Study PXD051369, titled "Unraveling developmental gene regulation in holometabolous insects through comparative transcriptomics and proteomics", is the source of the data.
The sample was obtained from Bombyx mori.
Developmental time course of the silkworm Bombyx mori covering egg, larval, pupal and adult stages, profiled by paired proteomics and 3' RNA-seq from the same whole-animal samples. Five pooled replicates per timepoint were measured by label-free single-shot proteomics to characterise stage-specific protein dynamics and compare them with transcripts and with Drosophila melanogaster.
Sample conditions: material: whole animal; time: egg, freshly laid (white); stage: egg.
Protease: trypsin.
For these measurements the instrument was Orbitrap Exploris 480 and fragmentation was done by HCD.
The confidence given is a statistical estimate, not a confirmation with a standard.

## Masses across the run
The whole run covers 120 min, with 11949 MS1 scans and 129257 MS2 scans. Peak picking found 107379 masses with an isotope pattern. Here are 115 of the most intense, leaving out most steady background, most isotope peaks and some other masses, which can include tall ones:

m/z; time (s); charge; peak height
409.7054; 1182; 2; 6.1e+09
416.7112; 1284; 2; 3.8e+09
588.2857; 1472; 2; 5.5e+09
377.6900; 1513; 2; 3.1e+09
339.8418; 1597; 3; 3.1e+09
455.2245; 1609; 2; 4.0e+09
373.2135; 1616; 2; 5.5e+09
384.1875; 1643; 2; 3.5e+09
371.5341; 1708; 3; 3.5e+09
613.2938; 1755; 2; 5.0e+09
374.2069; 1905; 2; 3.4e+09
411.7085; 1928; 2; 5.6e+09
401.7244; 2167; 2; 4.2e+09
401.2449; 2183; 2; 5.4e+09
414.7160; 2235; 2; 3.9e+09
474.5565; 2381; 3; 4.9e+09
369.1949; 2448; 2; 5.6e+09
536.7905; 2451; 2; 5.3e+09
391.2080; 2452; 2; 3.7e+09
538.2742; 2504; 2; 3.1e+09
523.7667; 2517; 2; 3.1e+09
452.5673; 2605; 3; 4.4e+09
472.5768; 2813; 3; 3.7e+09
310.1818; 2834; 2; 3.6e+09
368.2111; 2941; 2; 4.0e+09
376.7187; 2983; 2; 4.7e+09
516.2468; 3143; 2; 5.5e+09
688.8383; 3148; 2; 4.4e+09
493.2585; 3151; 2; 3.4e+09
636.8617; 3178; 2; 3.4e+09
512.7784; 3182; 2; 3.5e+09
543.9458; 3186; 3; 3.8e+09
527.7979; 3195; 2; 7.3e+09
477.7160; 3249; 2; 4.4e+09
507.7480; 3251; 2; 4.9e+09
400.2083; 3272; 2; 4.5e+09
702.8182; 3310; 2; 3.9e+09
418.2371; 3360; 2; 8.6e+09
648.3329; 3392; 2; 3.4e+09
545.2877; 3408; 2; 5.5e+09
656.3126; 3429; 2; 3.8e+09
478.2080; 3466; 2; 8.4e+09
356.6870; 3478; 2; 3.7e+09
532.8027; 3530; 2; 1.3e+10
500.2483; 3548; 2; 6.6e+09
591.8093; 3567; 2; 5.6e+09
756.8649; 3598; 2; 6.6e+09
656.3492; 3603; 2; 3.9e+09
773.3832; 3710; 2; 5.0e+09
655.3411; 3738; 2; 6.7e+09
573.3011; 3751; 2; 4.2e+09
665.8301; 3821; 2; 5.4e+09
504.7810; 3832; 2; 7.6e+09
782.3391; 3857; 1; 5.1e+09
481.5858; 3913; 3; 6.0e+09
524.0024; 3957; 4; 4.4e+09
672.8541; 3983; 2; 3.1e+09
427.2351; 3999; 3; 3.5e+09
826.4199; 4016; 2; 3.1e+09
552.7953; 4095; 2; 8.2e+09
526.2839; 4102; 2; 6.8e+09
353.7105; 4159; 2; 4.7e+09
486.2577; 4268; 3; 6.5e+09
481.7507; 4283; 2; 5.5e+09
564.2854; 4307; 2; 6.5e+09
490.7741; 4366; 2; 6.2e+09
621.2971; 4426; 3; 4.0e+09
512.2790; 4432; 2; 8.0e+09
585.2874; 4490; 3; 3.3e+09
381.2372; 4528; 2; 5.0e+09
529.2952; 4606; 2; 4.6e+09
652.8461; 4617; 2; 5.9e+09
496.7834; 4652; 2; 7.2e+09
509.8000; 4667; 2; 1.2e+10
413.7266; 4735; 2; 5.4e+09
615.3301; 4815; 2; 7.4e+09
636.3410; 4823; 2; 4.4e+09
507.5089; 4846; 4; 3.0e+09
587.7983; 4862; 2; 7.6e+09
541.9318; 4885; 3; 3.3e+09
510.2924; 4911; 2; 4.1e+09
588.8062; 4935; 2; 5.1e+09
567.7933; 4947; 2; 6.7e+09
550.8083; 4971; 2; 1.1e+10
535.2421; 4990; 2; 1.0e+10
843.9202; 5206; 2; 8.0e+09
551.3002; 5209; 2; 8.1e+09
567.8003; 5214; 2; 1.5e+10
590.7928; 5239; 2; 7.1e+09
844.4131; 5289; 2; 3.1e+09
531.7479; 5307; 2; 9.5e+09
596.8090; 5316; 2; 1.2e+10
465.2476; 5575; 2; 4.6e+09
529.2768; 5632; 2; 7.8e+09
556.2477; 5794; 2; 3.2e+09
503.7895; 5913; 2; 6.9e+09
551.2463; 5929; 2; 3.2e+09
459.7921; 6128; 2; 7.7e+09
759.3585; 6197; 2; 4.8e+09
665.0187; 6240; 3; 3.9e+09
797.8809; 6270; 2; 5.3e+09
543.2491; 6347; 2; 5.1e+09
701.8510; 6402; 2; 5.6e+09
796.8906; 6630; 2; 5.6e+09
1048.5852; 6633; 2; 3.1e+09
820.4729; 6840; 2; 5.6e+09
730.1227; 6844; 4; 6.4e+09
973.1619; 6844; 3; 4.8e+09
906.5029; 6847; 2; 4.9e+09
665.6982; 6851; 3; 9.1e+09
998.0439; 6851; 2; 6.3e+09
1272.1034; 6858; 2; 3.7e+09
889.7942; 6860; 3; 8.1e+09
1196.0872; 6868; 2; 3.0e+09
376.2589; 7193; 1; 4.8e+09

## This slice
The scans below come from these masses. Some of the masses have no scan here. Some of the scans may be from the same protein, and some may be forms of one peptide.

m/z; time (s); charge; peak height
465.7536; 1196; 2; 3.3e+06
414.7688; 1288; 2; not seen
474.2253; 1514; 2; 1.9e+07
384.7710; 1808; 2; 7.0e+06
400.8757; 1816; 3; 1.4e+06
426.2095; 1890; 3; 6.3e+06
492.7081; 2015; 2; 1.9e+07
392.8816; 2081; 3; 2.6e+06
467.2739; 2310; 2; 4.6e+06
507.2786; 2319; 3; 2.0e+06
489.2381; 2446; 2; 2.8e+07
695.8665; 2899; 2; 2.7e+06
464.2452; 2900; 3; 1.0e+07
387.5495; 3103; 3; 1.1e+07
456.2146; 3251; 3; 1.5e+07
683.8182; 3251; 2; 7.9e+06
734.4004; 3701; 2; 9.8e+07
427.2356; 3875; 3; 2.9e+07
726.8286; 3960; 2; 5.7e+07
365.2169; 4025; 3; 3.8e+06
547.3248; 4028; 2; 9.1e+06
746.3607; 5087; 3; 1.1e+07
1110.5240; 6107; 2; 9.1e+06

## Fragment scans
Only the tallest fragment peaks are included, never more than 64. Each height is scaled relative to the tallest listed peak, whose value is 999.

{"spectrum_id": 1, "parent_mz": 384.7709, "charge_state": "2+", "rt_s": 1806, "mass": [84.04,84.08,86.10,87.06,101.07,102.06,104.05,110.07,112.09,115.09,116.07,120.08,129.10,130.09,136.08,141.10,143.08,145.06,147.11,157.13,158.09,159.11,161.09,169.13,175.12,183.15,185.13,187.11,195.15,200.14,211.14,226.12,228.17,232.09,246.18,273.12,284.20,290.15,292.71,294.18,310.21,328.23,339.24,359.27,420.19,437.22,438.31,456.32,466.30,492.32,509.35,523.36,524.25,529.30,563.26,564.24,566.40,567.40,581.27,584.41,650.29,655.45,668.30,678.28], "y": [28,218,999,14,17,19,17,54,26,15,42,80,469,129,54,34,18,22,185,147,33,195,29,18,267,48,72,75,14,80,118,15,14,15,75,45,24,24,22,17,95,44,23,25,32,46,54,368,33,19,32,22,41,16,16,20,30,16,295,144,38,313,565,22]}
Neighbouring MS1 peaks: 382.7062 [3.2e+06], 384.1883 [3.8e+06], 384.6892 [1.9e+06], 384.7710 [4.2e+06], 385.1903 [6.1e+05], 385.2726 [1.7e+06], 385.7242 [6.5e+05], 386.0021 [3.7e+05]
Proposed peptide: IAKPLVK
Reliability: 0.95
Fragment assignments: 84.08: imm. K-NH3 | 86.10: imm. L/I | 129.10: y1-H2O | 130.09: y1-NH3 | 147.11: y1 | 157.13: a2 | 183.15: internal PL-CO | 185.13: b2 | 200.14: internal AK | 211.14: internal PL | 228.17: y2-H2O | 246.18: y2 | 284.20: y5-NH3++ | 292.71: y5++ | 310.21: internal PLV | 328.23: y6++ | 339.24: internal KPL | 359.27: y3 | 438.31: y4-H2O | 456.32: y4 | 523.36: b5 | 584.41: y5 | 655.45: y6
Probable second peptide in the scan: VSGSFDR (2+), giving 175.12: y1 | 187.11: b2 | 290.15: y2 | 437.22: y3 | 524.25: y4 | 581.27: y5 | 668.30: y6

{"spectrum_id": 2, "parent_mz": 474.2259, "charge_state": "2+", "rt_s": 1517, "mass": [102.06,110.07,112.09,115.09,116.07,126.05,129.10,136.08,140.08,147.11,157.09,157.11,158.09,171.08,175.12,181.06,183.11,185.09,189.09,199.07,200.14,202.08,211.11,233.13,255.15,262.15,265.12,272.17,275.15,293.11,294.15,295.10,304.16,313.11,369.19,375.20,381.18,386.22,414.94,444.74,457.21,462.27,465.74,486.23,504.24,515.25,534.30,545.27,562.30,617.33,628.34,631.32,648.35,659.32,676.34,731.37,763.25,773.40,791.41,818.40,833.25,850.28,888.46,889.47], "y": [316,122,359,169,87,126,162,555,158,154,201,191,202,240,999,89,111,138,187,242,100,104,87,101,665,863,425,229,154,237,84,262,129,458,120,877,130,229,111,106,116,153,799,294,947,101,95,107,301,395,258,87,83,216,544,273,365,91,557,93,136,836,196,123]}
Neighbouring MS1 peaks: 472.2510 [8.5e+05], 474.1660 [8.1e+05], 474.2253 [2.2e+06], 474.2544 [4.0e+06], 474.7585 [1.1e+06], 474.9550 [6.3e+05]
Proposed peptide: ESNLEAER
Reliability: 0.99
Fragment assignments: 102.06: a1 | 112.09: imm. R-NH3 | 158.09: y1-NH3 | 175.12: y1 | 189.09: a2 | 199.07: b2-H2O | 304.16: y2 | 313.11: b3-H2O | 375.20: y3 | 486.23: y4-H2O | 504.24: y4 | 617.33: y5 | 731.37: y6 | 818.40: y7
Probable second peptide in the scan: RYIENPR (2+), giving 272.17: y2 | 386.22: y3 | 515.25: y4 | 562.30: b4 | 628.34: y5 | 676.34: b5 | 791.41: y6

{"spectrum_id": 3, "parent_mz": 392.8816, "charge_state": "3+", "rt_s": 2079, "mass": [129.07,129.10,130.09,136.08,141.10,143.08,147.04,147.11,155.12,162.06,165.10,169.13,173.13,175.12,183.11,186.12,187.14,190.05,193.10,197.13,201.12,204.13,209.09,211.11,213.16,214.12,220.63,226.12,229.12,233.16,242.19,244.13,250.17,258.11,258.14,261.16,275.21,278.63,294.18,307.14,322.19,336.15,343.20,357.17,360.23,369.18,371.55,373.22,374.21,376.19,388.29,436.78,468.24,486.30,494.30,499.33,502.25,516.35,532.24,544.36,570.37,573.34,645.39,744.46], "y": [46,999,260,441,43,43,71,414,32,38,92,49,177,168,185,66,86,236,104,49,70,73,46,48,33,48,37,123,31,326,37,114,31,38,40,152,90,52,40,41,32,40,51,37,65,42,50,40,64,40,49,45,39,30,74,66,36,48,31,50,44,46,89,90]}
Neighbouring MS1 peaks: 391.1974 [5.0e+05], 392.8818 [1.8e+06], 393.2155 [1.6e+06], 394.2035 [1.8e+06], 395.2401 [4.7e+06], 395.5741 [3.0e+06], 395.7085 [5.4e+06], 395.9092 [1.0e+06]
Proposed peptide: (ac)-M(ox)DKVEQLKK
Reliability: 0.99
Fragment assignments: 129.10: y1-H2O | 130.09: y1-NH3 | 147.11: y1 | 162.06: a1 | 190.05: b1 | 250.17: y4-NH3++ | 258.11: b4-NH3++ | 275.21: y2 | 343.20: internal DKV | 357.17: internal VEQ | 369.18: b3-CH4SO | 371.55: parent-CH4SO+++ | 388.29: y3 | 436.78: y7++ | 468.24: b4-CH4SO | 494.30: y8++ | 499.33: y4-NH3 | 516.35: y4 | 532.24: b4 | 645.39: y5 | 744.46: y6

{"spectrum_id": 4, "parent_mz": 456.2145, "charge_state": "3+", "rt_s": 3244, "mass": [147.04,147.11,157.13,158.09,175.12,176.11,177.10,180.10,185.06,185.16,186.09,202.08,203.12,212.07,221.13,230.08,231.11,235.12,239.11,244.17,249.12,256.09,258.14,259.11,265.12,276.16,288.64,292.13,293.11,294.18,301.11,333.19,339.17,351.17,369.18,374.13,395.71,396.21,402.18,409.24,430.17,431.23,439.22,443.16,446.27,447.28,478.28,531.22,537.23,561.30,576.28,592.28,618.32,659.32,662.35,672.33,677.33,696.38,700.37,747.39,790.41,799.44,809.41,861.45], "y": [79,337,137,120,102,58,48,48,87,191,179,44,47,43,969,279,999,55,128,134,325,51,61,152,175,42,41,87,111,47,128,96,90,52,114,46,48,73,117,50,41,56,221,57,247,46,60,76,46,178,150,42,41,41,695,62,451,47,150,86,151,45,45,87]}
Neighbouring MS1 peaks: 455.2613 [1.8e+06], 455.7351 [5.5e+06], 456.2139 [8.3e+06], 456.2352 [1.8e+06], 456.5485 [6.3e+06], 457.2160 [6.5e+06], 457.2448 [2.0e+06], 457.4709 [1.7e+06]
Proposed peptide: EFDNAITHYEK
Reliability: 0.99
Fragment assignments: 147.11: y1 | 249.12: a2 | 258.14: y2-H2O | 259.11: b2-H2O | 276.16: y2 | 288.64: y4++ | 301.11: internal DNA | 339.17: y5++ | 374.13: b3-H2O | 395.71: y6++ | 402.18: internal THY | 430.17: internal HYE | 431.23: y7++ | 439.22: y3 | 531.22: internal THYE | 537.23: b9-H2O++ | 576.28: y4 | 659.32: y5-H2O | 677.33: y5 | 790.41: y6 | 861.45: y7
Probable second peptide in the scan: TFTDLTGR (2+), giving 175.12: y1 | 333.19: y3 | 446.27: y4 | 561.30: y5 | 662.35: y6 | 809.41: y7

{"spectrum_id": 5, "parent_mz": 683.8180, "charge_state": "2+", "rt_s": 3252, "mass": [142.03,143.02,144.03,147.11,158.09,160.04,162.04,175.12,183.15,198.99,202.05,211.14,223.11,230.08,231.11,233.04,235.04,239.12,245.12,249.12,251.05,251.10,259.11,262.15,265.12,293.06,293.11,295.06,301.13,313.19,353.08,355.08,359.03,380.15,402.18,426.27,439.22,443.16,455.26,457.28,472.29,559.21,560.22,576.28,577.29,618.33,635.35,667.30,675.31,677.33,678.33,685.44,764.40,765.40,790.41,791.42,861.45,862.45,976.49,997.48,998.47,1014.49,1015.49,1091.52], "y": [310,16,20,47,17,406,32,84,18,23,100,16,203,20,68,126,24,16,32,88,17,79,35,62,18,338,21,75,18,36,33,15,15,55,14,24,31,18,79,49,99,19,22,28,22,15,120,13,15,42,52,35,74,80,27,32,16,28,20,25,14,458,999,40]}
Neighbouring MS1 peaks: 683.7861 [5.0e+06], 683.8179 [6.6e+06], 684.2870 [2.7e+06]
Same neutral mass as scan 4, at another charge and at about the same time. The peaks in common include that scan's y1, y3, y4, y5, y6 and y7.
Proposed peptide: EFDNAITHYEK
Reliability: 0.90
Fragment assignments: 147.11: y1 | 249.12: a2 | 259.11: b2-H2O | 439.22: y3 | 576.28: y4 | 675.31: parent-NH3++ | 677.33: y5 | 790.41: y6 | 861.45: y7

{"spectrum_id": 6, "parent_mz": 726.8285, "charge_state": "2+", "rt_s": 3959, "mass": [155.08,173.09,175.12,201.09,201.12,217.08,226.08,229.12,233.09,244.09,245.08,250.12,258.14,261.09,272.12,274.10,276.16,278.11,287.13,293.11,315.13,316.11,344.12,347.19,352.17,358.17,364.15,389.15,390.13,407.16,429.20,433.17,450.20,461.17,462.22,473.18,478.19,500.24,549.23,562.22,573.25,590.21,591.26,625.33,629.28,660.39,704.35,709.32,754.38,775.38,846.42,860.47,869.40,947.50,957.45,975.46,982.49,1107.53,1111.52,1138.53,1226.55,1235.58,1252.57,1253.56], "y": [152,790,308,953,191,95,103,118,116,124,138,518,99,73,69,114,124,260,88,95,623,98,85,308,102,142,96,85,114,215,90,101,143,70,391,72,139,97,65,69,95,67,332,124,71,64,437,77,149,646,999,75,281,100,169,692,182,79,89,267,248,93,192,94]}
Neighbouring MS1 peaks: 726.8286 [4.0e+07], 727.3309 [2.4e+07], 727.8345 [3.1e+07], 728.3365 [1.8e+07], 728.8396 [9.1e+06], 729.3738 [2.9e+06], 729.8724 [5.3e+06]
Proposed peptide: AENYEAALEDAEK
Reliability: 0.99
Fragment assignments: 173.09: a2 | 201.09: b2 | 217.08: internal ED-CO | 226.08: internal EN-H2O | 244.09: internal EN | 245.08: internal ED | 250.12: internal NY-CO | 258.14: y2-H2O | 272.12: internal EAA | 276.16: y2 | 278.11: internal NY | 287.13: a3 | 293.11: internal YE | 315.13: b3 | 316.11: internal EDA | 347.19: y3 | 364.15: internal YEA | 389.15: internal ENY-H2O | 407.16: internal ENY | 429.20: internal ALED | 450.20: a4 | 461.17: b4-NH3 | 462.22: y4 | 478.19: b4 | 573.25: y5-H2O | 590.21: b5-NH3 | 591.26: y5 | 704.35: y6 | 775.38: y7 | 846.42: y8 | 957.45: y9-H2O | 975.46: y9 | 1138.53: y10 | 1252.57: y11

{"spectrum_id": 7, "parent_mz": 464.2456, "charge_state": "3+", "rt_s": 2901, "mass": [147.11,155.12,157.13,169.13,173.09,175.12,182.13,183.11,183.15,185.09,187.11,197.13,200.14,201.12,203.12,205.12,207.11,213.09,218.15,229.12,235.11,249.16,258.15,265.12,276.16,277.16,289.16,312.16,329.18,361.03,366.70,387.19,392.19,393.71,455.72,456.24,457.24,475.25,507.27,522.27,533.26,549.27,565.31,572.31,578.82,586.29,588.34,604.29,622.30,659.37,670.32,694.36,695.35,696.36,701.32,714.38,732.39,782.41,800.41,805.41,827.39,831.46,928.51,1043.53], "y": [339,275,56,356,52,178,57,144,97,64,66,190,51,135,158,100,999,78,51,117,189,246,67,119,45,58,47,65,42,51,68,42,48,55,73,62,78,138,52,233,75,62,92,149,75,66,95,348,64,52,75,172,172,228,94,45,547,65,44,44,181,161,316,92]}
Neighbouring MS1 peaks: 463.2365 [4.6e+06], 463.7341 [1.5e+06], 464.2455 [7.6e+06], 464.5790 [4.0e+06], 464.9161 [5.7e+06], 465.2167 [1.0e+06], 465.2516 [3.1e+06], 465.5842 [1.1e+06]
Proposed peptide: AYIDPVKAEQEK
Reliability: 0.99
Fragment assignments: 147.11: y1 | 169.13: internal PV-CO | 185.09: internal DP-CO | 197.13: internal PV | 200.14: internal KA | 201.12: internal ID-CO | 207.11: a2 | 213.09: internal DP | 229.12: internal ID | 235.11: b2 | 249.16: internal YI-CO | 258.15: y2-H2O | 276.16: y2 | 277.16: internal YI | 312.16: internal DPV | 329.18: internal KAE | 366.70: y6++ | 387.19: y3-NH3 | 456.24: y8-NH3++ | 457.24: internal KAEQ | 522.27: y9++ | 533.26: y4 | 578.82: y10++ | 586.29: y5-H2O | 604.29: y5 | 714.38: y6-H2O | 732.39: y6 | 831.46: y7 | 928.51: y8 | 1043.53: y9

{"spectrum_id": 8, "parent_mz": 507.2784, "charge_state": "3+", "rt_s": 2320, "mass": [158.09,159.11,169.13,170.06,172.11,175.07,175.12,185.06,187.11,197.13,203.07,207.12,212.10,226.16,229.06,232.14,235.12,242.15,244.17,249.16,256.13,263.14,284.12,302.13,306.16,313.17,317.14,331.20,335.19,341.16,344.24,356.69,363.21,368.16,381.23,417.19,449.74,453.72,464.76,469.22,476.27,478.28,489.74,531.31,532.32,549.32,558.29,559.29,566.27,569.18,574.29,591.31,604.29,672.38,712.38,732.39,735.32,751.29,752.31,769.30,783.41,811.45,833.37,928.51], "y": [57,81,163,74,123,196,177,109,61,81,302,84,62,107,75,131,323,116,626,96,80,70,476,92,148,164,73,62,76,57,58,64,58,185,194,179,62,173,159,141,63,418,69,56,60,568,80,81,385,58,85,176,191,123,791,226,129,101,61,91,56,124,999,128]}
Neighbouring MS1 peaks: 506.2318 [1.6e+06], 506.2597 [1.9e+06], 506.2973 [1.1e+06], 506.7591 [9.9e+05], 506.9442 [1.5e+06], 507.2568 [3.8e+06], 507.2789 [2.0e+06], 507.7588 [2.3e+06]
Proposed peptide: KAYIDPVKAEQEK selected as M+1
Reliability: 0.50
Fragment assignments: 464.76: y8++ | 574.29: b5-NH3 | 591.31: b5 | 604.29: y5 | 732.39: y6 | 928.51: y8

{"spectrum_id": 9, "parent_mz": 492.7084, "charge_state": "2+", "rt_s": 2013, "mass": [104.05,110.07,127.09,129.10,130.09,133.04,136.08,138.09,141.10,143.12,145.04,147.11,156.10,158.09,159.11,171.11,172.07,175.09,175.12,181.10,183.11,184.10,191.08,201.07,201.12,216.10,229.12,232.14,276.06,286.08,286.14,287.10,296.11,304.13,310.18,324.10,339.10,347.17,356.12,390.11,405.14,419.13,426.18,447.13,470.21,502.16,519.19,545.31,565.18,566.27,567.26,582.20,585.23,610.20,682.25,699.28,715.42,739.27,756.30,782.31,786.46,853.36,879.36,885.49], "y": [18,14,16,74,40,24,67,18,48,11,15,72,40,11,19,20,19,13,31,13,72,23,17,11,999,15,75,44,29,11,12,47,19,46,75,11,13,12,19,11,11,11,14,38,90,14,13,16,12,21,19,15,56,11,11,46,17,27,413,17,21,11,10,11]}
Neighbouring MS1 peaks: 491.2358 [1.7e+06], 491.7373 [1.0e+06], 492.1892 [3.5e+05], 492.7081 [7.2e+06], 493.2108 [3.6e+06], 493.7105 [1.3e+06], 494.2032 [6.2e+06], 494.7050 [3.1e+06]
Proposed peptide: DLGNDC(cam)YK
Reliability: 0.99
Fragment assignments: 129.10: y1-H2O | 130.09: y1-NH3 | 133.04: imm. C(cam) | 136.08: imm. Y | 143.12: internal LG-CO | 147.11: y1 | 171.11: internal LG | 172.07: internal GN | 201.12: a2 | 229.12: b2 | 276.06: internal DC(cam) | 287.10: internal GND | 296.11: internal C(cam)Y-CO | 310.18: y2 | 324.10: internal C(cam)Y | 390.11: internal NDC(cam) | 447.13: internal GNDC(cam) | 470.21: y3 | 585.23: y4 | 682.25: y5-NH3 | 699.28: y5 | 739.27: y6-NH3 | 756.30: y6

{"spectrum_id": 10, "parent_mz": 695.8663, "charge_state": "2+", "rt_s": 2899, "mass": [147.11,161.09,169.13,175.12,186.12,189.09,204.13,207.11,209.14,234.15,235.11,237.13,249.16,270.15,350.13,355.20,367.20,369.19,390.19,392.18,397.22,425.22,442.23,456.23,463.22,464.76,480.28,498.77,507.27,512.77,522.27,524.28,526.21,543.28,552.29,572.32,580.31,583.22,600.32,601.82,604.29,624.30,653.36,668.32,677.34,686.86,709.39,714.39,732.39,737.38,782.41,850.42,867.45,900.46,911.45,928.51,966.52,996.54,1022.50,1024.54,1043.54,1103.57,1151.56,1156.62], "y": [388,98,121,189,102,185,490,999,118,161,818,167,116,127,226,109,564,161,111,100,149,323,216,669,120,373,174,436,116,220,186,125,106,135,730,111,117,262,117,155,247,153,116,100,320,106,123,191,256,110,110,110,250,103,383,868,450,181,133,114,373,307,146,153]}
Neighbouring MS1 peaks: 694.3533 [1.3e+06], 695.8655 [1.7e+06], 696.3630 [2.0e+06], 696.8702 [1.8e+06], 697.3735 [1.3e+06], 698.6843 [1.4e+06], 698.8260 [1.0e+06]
Same neutral mass as scan 7, in a different charge state and at about the same time. Shared peaks include scan 7's b2, y1, y5, y6, y8, y9 and y9++.
Proposed peptide: AYIDPVKAEQEK
Reliability: 0.99
Fragment assignments: 147.11: y1 | 207.11: a2 | 235.11: b2 | 392.18: internal YID | 463.22: b4 | 464.76: y8++ | 522.27: y9++ | 604.29: y5 | 686.86: parent-H2O++ | 732.39: y6 | 928.51: y8 | 1043.54: y9 | 1156.62: y10

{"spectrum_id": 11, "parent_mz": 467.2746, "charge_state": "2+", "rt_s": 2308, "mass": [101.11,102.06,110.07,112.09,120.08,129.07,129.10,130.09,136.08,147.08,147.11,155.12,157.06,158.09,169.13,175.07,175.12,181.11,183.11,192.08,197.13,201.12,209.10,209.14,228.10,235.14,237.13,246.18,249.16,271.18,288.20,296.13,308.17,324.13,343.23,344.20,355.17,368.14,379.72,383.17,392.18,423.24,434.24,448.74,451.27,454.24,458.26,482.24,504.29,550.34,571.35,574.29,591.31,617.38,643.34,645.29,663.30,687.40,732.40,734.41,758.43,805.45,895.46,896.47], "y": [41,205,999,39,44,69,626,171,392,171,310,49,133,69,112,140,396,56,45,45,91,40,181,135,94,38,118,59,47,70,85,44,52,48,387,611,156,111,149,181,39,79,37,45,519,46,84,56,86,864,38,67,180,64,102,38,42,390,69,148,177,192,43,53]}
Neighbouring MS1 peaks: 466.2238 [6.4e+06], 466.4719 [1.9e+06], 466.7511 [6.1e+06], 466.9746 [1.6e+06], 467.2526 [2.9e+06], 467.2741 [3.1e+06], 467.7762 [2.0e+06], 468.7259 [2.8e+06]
Proposed peptide: KAYIDPVK
Reliability: 0.99
Fragment assignments: 101.11: a1 | 129.10: y1-H2O | 130.09: y1-NH3 | 136.08: imm. Y | 147.11: y1 | 183.11: b2-NH3 | 246.18: y2 | 343.23: y3 | 458.26: y4 | 571.35: y5 | 574.29: b5-NH3 | 591.31: b5 | 734.41: y6 | 805.45: y7

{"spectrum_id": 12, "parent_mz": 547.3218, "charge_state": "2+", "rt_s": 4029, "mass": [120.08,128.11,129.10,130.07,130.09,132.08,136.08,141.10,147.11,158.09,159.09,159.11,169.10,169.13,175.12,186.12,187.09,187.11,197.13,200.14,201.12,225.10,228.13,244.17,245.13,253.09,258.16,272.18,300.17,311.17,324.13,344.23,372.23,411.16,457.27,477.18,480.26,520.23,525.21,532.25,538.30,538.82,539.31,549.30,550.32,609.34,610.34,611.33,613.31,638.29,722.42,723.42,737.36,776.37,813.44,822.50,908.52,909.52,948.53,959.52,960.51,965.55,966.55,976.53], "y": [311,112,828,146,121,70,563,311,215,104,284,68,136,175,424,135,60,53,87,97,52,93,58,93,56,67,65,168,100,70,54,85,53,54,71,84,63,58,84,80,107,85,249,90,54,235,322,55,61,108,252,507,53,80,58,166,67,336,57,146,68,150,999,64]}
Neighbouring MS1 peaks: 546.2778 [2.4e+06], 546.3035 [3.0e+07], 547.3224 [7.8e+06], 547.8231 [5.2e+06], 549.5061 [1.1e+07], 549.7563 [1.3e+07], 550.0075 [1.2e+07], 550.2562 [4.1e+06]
Proposed peptide: KGSVLAYLSR
Reliability: 0.99
Fragment assignments: 136.08: imm. Y | 158.09: y1-NH3 | 169.10: b2-NH3 | 175.12: y1 | 186.12: b2 | 245.13: y2-NH3 | 344.23: a4 | 372.23: b4 | 538.30: y4 | 609.34: y5 | 722.42: y6 | 908.52: y8 | 948.53: y9-NH3 | 965.55: y9

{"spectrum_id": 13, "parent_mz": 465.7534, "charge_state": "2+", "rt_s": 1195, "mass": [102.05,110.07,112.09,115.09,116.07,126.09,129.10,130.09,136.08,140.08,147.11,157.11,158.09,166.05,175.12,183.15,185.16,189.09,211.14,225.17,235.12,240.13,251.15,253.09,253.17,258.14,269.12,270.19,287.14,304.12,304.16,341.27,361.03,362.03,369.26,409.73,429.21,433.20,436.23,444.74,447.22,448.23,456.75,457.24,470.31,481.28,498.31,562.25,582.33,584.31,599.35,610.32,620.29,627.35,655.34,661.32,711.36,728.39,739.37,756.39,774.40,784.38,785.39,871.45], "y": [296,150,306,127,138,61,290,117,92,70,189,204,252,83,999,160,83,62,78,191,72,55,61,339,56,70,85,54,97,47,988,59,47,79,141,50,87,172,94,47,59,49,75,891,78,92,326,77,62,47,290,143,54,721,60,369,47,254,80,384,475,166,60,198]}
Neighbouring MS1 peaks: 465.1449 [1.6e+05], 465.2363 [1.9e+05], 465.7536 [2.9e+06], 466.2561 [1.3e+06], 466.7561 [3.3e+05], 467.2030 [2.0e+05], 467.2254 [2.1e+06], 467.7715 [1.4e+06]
Proposed peptide: RIVEEER
Reliability: 0.99
Fragment assignments: 102.05: imm. E | 112.09: imm. R-NH3 | 157.11: y1-H2O | 158.09: y1-NH3 | 175.12: y1 | 253.17: b2-NH3 | 270.19: b2 | 287.14: y2-NH3 | 304.16: y2 | 341.27: a3 | 369.26: b3 | 433.20: y3 | 456.75: parent-H2O++ | 457.24: parent-NH3++ | 470.31: a4 | 481.28: b4-NH3 | 498.31: b4 | 562.25: y4 | 599.35: a5 | 610.32: b5-NH3 | 627.35: b5 | 661.32: y5 | 728.39: a6 | 739.37: b6-NH3 | 756.39: b6 | 774.40: y6

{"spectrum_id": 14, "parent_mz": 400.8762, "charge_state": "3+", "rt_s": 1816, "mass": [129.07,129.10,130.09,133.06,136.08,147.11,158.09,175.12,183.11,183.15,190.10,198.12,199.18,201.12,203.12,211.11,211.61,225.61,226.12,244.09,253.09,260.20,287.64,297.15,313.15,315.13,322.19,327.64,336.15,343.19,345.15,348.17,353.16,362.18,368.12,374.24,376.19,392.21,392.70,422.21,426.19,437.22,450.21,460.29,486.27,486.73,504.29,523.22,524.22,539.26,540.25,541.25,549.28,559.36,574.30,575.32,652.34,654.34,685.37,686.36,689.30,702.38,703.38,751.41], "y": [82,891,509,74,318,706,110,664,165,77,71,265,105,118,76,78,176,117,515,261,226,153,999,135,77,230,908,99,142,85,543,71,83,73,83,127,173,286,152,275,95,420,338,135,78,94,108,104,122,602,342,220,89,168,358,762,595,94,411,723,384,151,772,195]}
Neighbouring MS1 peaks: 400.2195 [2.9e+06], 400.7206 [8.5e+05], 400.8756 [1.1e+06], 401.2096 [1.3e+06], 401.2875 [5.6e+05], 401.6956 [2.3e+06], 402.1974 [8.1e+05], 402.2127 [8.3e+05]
Proposed peptide: PTNHVLYSNR
Reliability: 0.99
Fragment assignments: 136.08: imm. Y | 158.09: y1-NH3 | 175.12: y1 | 225.61: b4++ | 313.15: b3 | 376.19: y3 | 422.21: a4 | 450.21: b4 | 539.26: y4 | 549.28: b5 | 652.34: y5 | 751.41: y6

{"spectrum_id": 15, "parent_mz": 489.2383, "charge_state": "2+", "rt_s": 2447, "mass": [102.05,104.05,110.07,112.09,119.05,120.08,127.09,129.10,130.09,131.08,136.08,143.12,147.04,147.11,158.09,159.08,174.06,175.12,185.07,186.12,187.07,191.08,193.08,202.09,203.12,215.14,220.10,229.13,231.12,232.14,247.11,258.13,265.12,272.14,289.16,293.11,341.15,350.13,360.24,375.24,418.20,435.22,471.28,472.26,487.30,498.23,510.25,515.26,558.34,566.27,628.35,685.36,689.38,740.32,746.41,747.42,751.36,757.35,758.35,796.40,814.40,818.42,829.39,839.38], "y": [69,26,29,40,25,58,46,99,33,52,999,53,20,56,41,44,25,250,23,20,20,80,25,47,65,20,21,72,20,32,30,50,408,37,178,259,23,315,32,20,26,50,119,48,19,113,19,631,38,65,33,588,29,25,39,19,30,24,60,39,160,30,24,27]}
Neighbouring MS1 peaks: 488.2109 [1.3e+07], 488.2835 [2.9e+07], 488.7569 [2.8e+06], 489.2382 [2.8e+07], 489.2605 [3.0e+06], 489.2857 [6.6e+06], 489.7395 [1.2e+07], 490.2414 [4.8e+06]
Proposed peptide: YEGLPENR
Reliability: 0.99
Fragment assignments: 102.05: imm. E | 112.09: imm. R-NH3 | 136.08: imm. Y | 158.09: y1-NH3 | 159.08: internal EG-CO | 175.12: y1 | 187.07: internal EG | 258.13: y4++ | 265.12: a2 | 272.14: y2-NH3 | 289.16: y2 | 293.11: b2 | 341.15: internal PEN | 350.13: b3 | 418.20: y3 | 498.23: y4-NH3 | 515.26: y4 | 628.35: y5 | 685.36: y6 | 796.40: y7-H2O | 814.40: y7

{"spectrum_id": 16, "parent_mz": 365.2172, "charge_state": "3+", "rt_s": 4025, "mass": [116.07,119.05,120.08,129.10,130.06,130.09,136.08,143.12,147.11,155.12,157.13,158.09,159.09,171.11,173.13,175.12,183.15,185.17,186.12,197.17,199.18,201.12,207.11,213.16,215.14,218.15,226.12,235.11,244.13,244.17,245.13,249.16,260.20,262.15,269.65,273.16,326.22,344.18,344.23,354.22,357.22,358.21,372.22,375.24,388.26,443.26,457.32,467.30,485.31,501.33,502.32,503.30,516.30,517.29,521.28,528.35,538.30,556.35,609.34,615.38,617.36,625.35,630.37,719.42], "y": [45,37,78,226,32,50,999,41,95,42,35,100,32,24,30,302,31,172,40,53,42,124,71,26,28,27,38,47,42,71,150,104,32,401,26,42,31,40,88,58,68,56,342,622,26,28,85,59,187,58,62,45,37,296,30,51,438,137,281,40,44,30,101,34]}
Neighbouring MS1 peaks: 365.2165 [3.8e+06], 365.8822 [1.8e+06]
Same neutral mass as scan 12, in a different charge state and at about the same time. Shared peaks include that scan's b2, b4, y1, y4 and y5.
Proposed peptide: KGSVLAYLSR
Reliability: 0.99
Fragment assignments: 136.08: imm. Y | 158.09: y1-NH3 | 173.13: internal LS-CO | 175.12: y1 | 185.17: internal VL-CO | 186.12: b2 | 201.12: internal LS | 213.16: internal VL | 226.12: internal GSV-H2O | 244.13: internal GSV | 245.13: y2-NH3 | 262.15: y2 | 269.65: y4++ | 273.16: b3 | 344.23: a4 | 354.22: b4-H2O | 358.21: y3-NH3 | 372.22: b4 | 375.24: y3 | 467.30: b5-H2O | 485.31: b5 | 528.35: a6 | 538.30: y4 | 556.35: b6 | 609.34: y5 | 719.42: b7

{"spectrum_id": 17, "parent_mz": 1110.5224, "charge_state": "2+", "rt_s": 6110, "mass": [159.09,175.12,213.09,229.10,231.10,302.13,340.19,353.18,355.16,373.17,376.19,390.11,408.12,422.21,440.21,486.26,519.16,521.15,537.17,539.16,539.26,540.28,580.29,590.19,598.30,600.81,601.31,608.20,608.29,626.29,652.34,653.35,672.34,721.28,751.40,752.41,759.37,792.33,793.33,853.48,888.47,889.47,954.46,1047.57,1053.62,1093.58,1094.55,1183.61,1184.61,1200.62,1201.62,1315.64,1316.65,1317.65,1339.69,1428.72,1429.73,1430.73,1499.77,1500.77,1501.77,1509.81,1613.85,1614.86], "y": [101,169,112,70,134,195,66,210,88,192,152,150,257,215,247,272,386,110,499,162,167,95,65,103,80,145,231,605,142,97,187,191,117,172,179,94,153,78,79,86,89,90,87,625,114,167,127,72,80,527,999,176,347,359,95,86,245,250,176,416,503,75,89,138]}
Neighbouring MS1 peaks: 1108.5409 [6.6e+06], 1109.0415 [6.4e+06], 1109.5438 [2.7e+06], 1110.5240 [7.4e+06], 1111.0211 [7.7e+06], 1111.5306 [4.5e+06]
Against scan 14, the neutral mass is about 1019.42 Da heavier. Recurring here: scan 14's y1, y3, y4, y5 and y6.
Proposed peptide: C(pyrocam)YTEAIALDPTNHVLYSNR
Reliability: 0.70
Fragment assignments: 175.12: y1 | 302.13: internal TEA | 376.19: y3 | 390.11: b3-H2O | 408.12: b3 | 519.16: b4-H2O | 537.17: b4 | 539.26: y4 | 590.19: b5-H2O | 600.81: y10++ | 608.20: b5 | 652.34: y5 | 721.28: b6 | 751.40: y6 | 792.33: b7 | 793.33: b7 13C | 888.47: y7 | 889.47: y7 13C | 1200.62: y10 | 1315.64: y11 | 1428.72: y12 | 1499.77: y13

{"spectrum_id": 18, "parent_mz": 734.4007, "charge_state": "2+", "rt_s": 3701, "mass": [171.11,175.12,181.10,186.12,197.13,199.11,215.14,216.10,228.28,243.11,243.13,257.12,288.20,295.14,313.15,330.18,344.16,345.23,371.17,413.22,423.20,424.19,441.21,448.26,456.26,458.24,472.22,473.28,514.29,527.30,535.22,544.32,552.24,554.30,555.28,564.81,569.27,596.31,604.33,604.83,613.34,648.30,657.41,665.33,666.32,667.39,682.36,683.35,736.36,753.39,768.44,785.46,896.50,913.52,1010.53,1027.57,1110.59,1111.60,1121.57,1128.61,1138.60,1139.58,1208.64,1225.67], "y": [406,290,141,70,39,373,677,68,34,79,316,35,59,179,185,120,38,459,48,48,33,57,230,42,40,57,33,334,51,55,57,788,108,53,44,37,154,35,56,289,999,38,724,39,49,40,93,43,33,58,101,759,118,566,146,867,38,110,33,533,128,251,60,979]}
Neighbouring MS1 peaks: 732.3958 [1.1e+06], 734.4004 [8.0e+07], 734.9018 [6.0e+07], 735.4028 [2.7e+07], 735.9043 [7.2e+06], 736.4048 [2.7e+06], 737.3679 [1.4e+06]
Proposed peptide: LEPTNQQLAQGLR
Reliability: 0.99
Fragment assignments: 171.11: internal GL | 175.12: y1 | 181.10: internal PT-H2O | 199.11: internal PT | 215.14: a2 | 216.10: internal TN | 243.11: internal NQ | 243.13: b2 | 257.12: internal QQ | 288.20: y2 | 295.14: internal PTN-H2O | 313.15: internal PTN | 344.16: internal TNQ | 345.23: y3 | 371.17: internal NQQ | 441.21: internal PTNQ | 456.26: y4-NH3 | 472.22: internal TNQQ | 473.28: y4 | 514.29: y9++ | 527.30: y5-NH3 | 544.32: y5 | 555.28: b5 | 564.81: y10++ | 569.27: internal PTNQQ | 604.33: y11-H2O++ | 604.83: y11-NH3++ | 613.34: y11++ | 657.41: y6 | 665.33: b6-H2O | 682.36: internal PTNQQL | 768.44: y7-NH3 | 785.46: y7 | 896.50: y8-NH3 | 913.52: y8 | 1027.57: y9 | 1128.61: y10 | 1208.64: y11-NH3 | 1225.67: y11

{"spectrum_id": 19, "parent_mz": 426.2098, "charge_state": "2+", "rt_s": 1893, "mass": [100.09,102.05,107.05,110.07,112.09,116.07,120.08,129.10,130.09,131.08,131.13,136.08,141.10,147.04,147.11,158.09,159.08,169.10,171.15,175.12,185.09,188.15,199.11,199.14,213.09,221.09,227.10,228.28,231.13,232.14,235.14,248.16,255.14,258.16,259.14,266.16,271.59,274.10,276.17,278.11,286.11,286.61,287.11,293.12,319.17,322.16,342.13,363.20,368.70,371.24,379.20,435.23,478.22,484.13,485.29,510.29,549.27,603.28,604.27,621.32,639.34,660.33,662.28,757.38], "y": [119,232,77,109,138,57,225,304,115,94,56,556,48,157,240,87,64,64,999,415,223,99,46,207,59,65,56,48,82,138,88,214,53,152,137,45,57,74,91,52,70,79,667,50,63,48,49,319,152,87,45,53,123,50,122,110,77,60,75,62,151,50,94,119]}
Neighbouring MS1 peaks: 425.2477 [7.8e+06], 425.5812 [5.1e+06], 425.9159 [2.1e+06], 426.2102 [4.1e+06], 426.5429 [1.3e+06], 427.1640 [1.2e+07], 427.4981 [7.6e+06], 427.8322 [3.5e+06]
Proposed peptide: DPEYVTK
Reliability: 0.99
Fragment assignments: 102.05: imm. E | 129.10: y1-H2O | 130.09: y1-NH3 | 136.08: imm. Y | 147.11: y1 | 185.09: a2 | 213.09: b2 | 248.16: y2 | 342.13: b3 | 368.70: y6++ | 510.29: y4 | 604.27: b5 | 621.32: y5-H2O | 639.34: y5

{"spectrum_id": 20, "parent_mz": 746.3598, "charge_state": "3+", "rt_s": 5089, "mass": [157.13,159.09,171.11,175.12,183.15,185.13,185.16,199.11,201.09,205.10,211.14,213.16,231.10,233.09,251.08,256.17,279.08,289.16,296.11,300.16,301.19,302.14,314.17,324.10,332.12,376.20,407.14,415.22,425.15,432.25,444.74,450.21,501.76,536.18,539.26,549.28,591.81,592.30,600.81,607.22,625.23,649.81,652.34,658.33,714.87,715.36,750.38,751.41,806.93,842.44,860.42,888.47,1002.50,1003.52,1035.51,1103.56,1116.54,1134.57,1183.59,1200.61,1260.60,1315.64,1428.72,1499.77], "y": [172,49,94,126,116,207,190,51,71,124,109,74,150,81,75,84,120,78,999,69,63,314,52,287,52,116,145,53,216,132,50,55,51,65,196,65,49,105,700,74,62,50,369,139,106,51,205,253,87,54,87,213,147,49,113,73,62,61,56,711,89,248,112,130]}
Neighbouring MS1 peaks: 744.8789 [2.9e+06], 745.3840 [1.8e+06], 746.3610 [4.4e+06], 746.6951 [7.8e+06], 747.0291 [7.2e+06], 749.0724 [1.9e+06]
Against scan 14, this peptide measures about 1036.45 Da heavier. Recurring here: that scan's y1, y3, y4, y5 and y6.
Proposed peptide: C(cam)YTEAIALDPTNHVLYSNR
Reliability: 0.99
Fragment assignments: 157.13: internal AI-CO | 171.11: internal PT-CO | 175.12: y1 | 185.13: internal AI | 185.16: internal VL-CO | 199.11: internal PT | 201.09: internal EA | 213.16: internal VL | 231.10: internal TE | 256.17: internal AIA | 289.16: y2 | 296.11: a2 | 300.16: internal ALD | 302.14: internal TEA | 314.17: internal EAI | 324.10: b2 | 376.20: y3 | 407.14: b3-H2O | 415.22: internal TEAI | 425.15: b3 | 444.74: y7++ | 450.21: internal PTNH | 501.76: y8++ | 536.18: b4-H2O | 539.26: y4 | 549.28: internal PTNHV | 591.81: y10-H2O++ | 592.30: y10-NH3++ | 600.81: y10++ | 607.22: b5-H2O | 625.23: b5 | 649.81: y11-NH3++ | 652.34: y5 | 658.33: y11++ | 714.87: y12++ | 750.38: y13++ | 751.41: y6 | 806.93: y14++ | 842.44: y15++ | 888.47: y7 | 1002.50: y8 | 1103.56: y9 | 1183.59: y10-NH3 | 1200.61: y10 | 1315.64: y11 | 1428.72: y12 | 1499.77: y13

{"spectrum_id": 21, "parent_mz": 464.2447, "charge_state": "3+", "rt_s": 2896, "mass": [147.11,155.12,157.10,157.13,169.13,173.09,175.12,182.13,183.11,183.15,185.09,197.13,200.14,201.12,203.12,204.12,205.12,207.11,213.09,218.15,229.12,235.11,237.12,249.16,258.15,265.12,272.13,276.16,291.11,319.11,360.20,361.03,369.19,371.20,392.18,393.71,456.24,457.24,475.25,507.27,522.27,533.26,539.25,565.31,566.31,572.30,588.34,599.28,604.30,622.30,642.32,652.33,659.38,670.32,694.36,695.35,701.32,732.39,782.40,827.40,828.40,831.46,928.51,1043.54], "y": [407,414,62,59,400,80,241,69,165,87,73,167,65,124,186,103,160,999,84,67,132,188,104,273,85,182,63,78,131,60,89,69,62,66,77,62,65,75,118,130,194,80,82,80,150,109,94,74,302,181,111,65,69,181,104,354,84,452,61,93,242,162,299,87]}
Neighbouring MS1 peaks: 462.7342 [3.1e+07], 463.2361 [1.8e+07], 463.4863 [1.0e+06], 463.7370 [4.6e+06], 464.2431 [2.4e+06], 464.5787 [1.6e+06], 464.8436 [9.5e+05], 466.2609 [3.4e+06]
Same precursor as scan 7 and at about the same time. Recurring here: scan 7's y2, y4, y5, y6, y7, y8, y9 and y9++.
Proposed peptide: AYIDPVKAEQEK
Reliability: 0.99
Fragment assignments: 147.11: y1 | 207.11: a2 | 235.11: b2 | 258.15: y2-H2O | 276.16: y2 | 457.24: internal KAEQ | 522.27: y9++ | 533.26: y4 | 604.30: y5 | 732.39: y6 | 831.46: y7 | 928.51: y8 | 1043.54: y9

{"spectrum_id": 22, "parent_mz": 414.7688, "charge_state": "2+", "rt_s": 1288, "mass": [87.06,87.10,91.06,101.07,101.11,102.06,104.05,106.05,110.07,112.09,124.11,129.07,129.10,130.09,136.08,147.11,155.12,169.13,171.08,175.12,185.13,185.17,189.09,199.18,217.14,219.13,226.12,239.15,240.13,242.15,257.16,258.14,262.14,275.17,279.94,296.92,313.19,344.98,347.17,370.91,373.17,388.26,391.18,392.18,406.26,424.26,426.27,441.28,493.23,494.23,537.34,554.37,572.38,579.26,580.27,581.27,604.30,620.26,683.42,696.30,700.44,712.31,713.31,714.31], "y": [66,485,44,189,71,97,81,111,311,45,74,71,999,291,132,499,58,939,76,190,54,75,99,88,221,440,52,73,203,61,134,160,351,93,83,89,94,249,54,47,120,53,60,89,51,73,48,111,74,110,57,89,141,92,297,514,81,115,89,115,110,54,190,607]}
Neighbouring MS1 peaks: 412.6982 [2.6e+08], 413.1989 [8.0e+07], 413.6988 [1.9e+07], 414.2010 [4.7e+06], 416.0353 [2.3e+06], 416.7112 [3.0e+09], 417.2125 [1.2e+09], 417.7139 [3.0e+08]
Proposed peptide: KQALIQK
Reliability: 0.99
Fragment assignments: 101.07: imm. Q | 101.11: a1 | 129.10: y1-H2O | 130.09: y1-NH3 | 147.11: y1 | 239.15: b2-H2O | 240.13: b2-NH3 | 257.16: b2 | 258.14: y2-NH3 | 275.17: y2 | 313.19: internal QAL | 388.26: y3 | 406.26: parent-NH3++ | 424.26: b4-NH3 | 426.27: internal QALI | 441.28: b4 | 537.34: b5-NH3 | 554.37: b5 | 572.38: y5 | 683.42: y6-NH3 | 700.44: y6

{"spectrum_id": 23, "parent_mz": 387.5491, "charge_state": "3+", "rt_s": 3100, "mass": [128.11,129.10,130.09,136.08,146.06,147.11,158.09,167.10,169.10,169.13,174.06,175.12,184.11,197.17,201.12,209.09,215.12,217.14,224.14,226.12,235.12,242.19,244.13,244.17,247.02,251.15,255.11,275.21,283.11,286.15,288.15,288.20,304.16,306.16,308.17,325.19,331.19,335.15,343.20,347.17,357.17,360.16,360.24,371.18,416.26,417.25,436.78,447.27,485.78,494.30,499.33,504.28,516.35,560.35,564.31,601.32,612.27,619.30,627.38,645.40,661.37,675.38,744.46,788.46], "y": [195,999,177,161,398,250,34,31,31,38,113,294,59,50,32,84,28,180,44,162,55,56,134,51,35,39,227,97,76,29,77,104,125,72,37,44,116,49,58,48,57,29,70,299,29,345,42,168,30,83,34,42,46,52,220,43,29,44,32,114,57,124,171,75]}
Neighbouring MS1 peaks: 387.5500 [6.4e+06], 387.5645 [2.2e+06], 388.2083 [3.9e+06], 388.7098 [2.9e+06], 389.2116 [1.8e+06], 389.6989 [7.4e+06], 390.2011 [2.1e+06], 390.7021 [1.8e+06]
Against scan 3, the neutral mass is about 16.00 Da lighter. Recurring here: scan 3's y1, y2, y4, y5, y6, y7++ and y8++. Moved by the same mass: scan 3's b1 to 174.06.
Proposed peptide: (ac)-MDKVEQLKK
Reliability: 0.99
Fragment assignments: 129.10: y1-H2O | 130.09: y1-NH3 | 146.06: a1 | 147.11: y1 | 174.06: b1 | 209.09: b3++ | 275.21: y2 | 343.20: internal DKV | 357.17: internal VEQ | 436.78: y7++ | 485.78: y8-NH3++ | 494.30: y8++ | 516.35: y4 | 627.38: y5-H2O | 645.40: y5 | 744.46: y6

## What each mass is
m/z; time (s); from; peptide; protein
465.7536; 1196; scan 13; RIVEEER; HOP
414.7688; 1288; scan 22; KQALIQK; HOP
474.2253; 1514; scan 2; ESNLEAER; HOP
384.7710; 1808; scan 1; IAKPLVK; HOP
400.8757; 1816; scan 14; PTNHVLYSNR; HOP
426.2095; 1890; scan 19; DPEYVTK; HOP
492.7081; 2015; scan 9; DLGNDC(cam)YK; HOP
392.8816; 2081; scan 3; (ac)-M(ox)DKVEQLKK; HOP
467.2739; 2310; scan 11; KAYIDPVK; HOP
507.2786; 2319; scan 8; KAYIDPVKAEQEK selected as M+1 (only a guess); HOP, if the peptide is right
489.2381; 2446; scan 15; YEGLPENR; HOP
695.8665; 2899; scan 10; AYIDPVKAEQEK; HOP
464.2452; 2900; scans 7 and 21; AYIDPVKAEQEK; HOP
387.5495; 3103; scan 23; (ac)-MDKVEQLKK; HOP
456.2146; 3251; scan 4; EFDNAITHYEK; HOP
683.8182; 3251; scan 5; EFDNAITHYEK; HOP
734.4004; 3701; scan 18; LEPTNQQLAQGLR; HOP
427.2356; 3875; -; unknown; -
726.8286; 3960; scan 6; AENYEAALEDAEK; HOP
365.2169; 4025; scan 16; KGSVLAYLSR; HOP
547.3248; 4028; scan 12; KGSVLAYLSR; HOP
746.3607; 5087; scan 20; C(cam)YTEAIALDPTNHVLYSNR; HOP
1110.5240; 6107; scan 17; C(pyrocam)YTEAIALDPTNHVLYSNR (uncertain); HOP, if the peptide is right

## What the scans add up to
- Scans 1, 2, 3, 4, 5, 6, 7, 9, 10, 11, 12, 13, 14, 15, 16, 18, 19, 20, 21, 22 and 23: 16 peptides of Stress-induced-phosphoprotein 1 (HOP, Q5CCL7). These scans cover residues 1-9, 26-44, 51-63, 78-87, 101-113, 121-128, 144-157, 216-238, 241-251 and 346-365 of its 541 residues. Scans 8 and 17 may belong here too.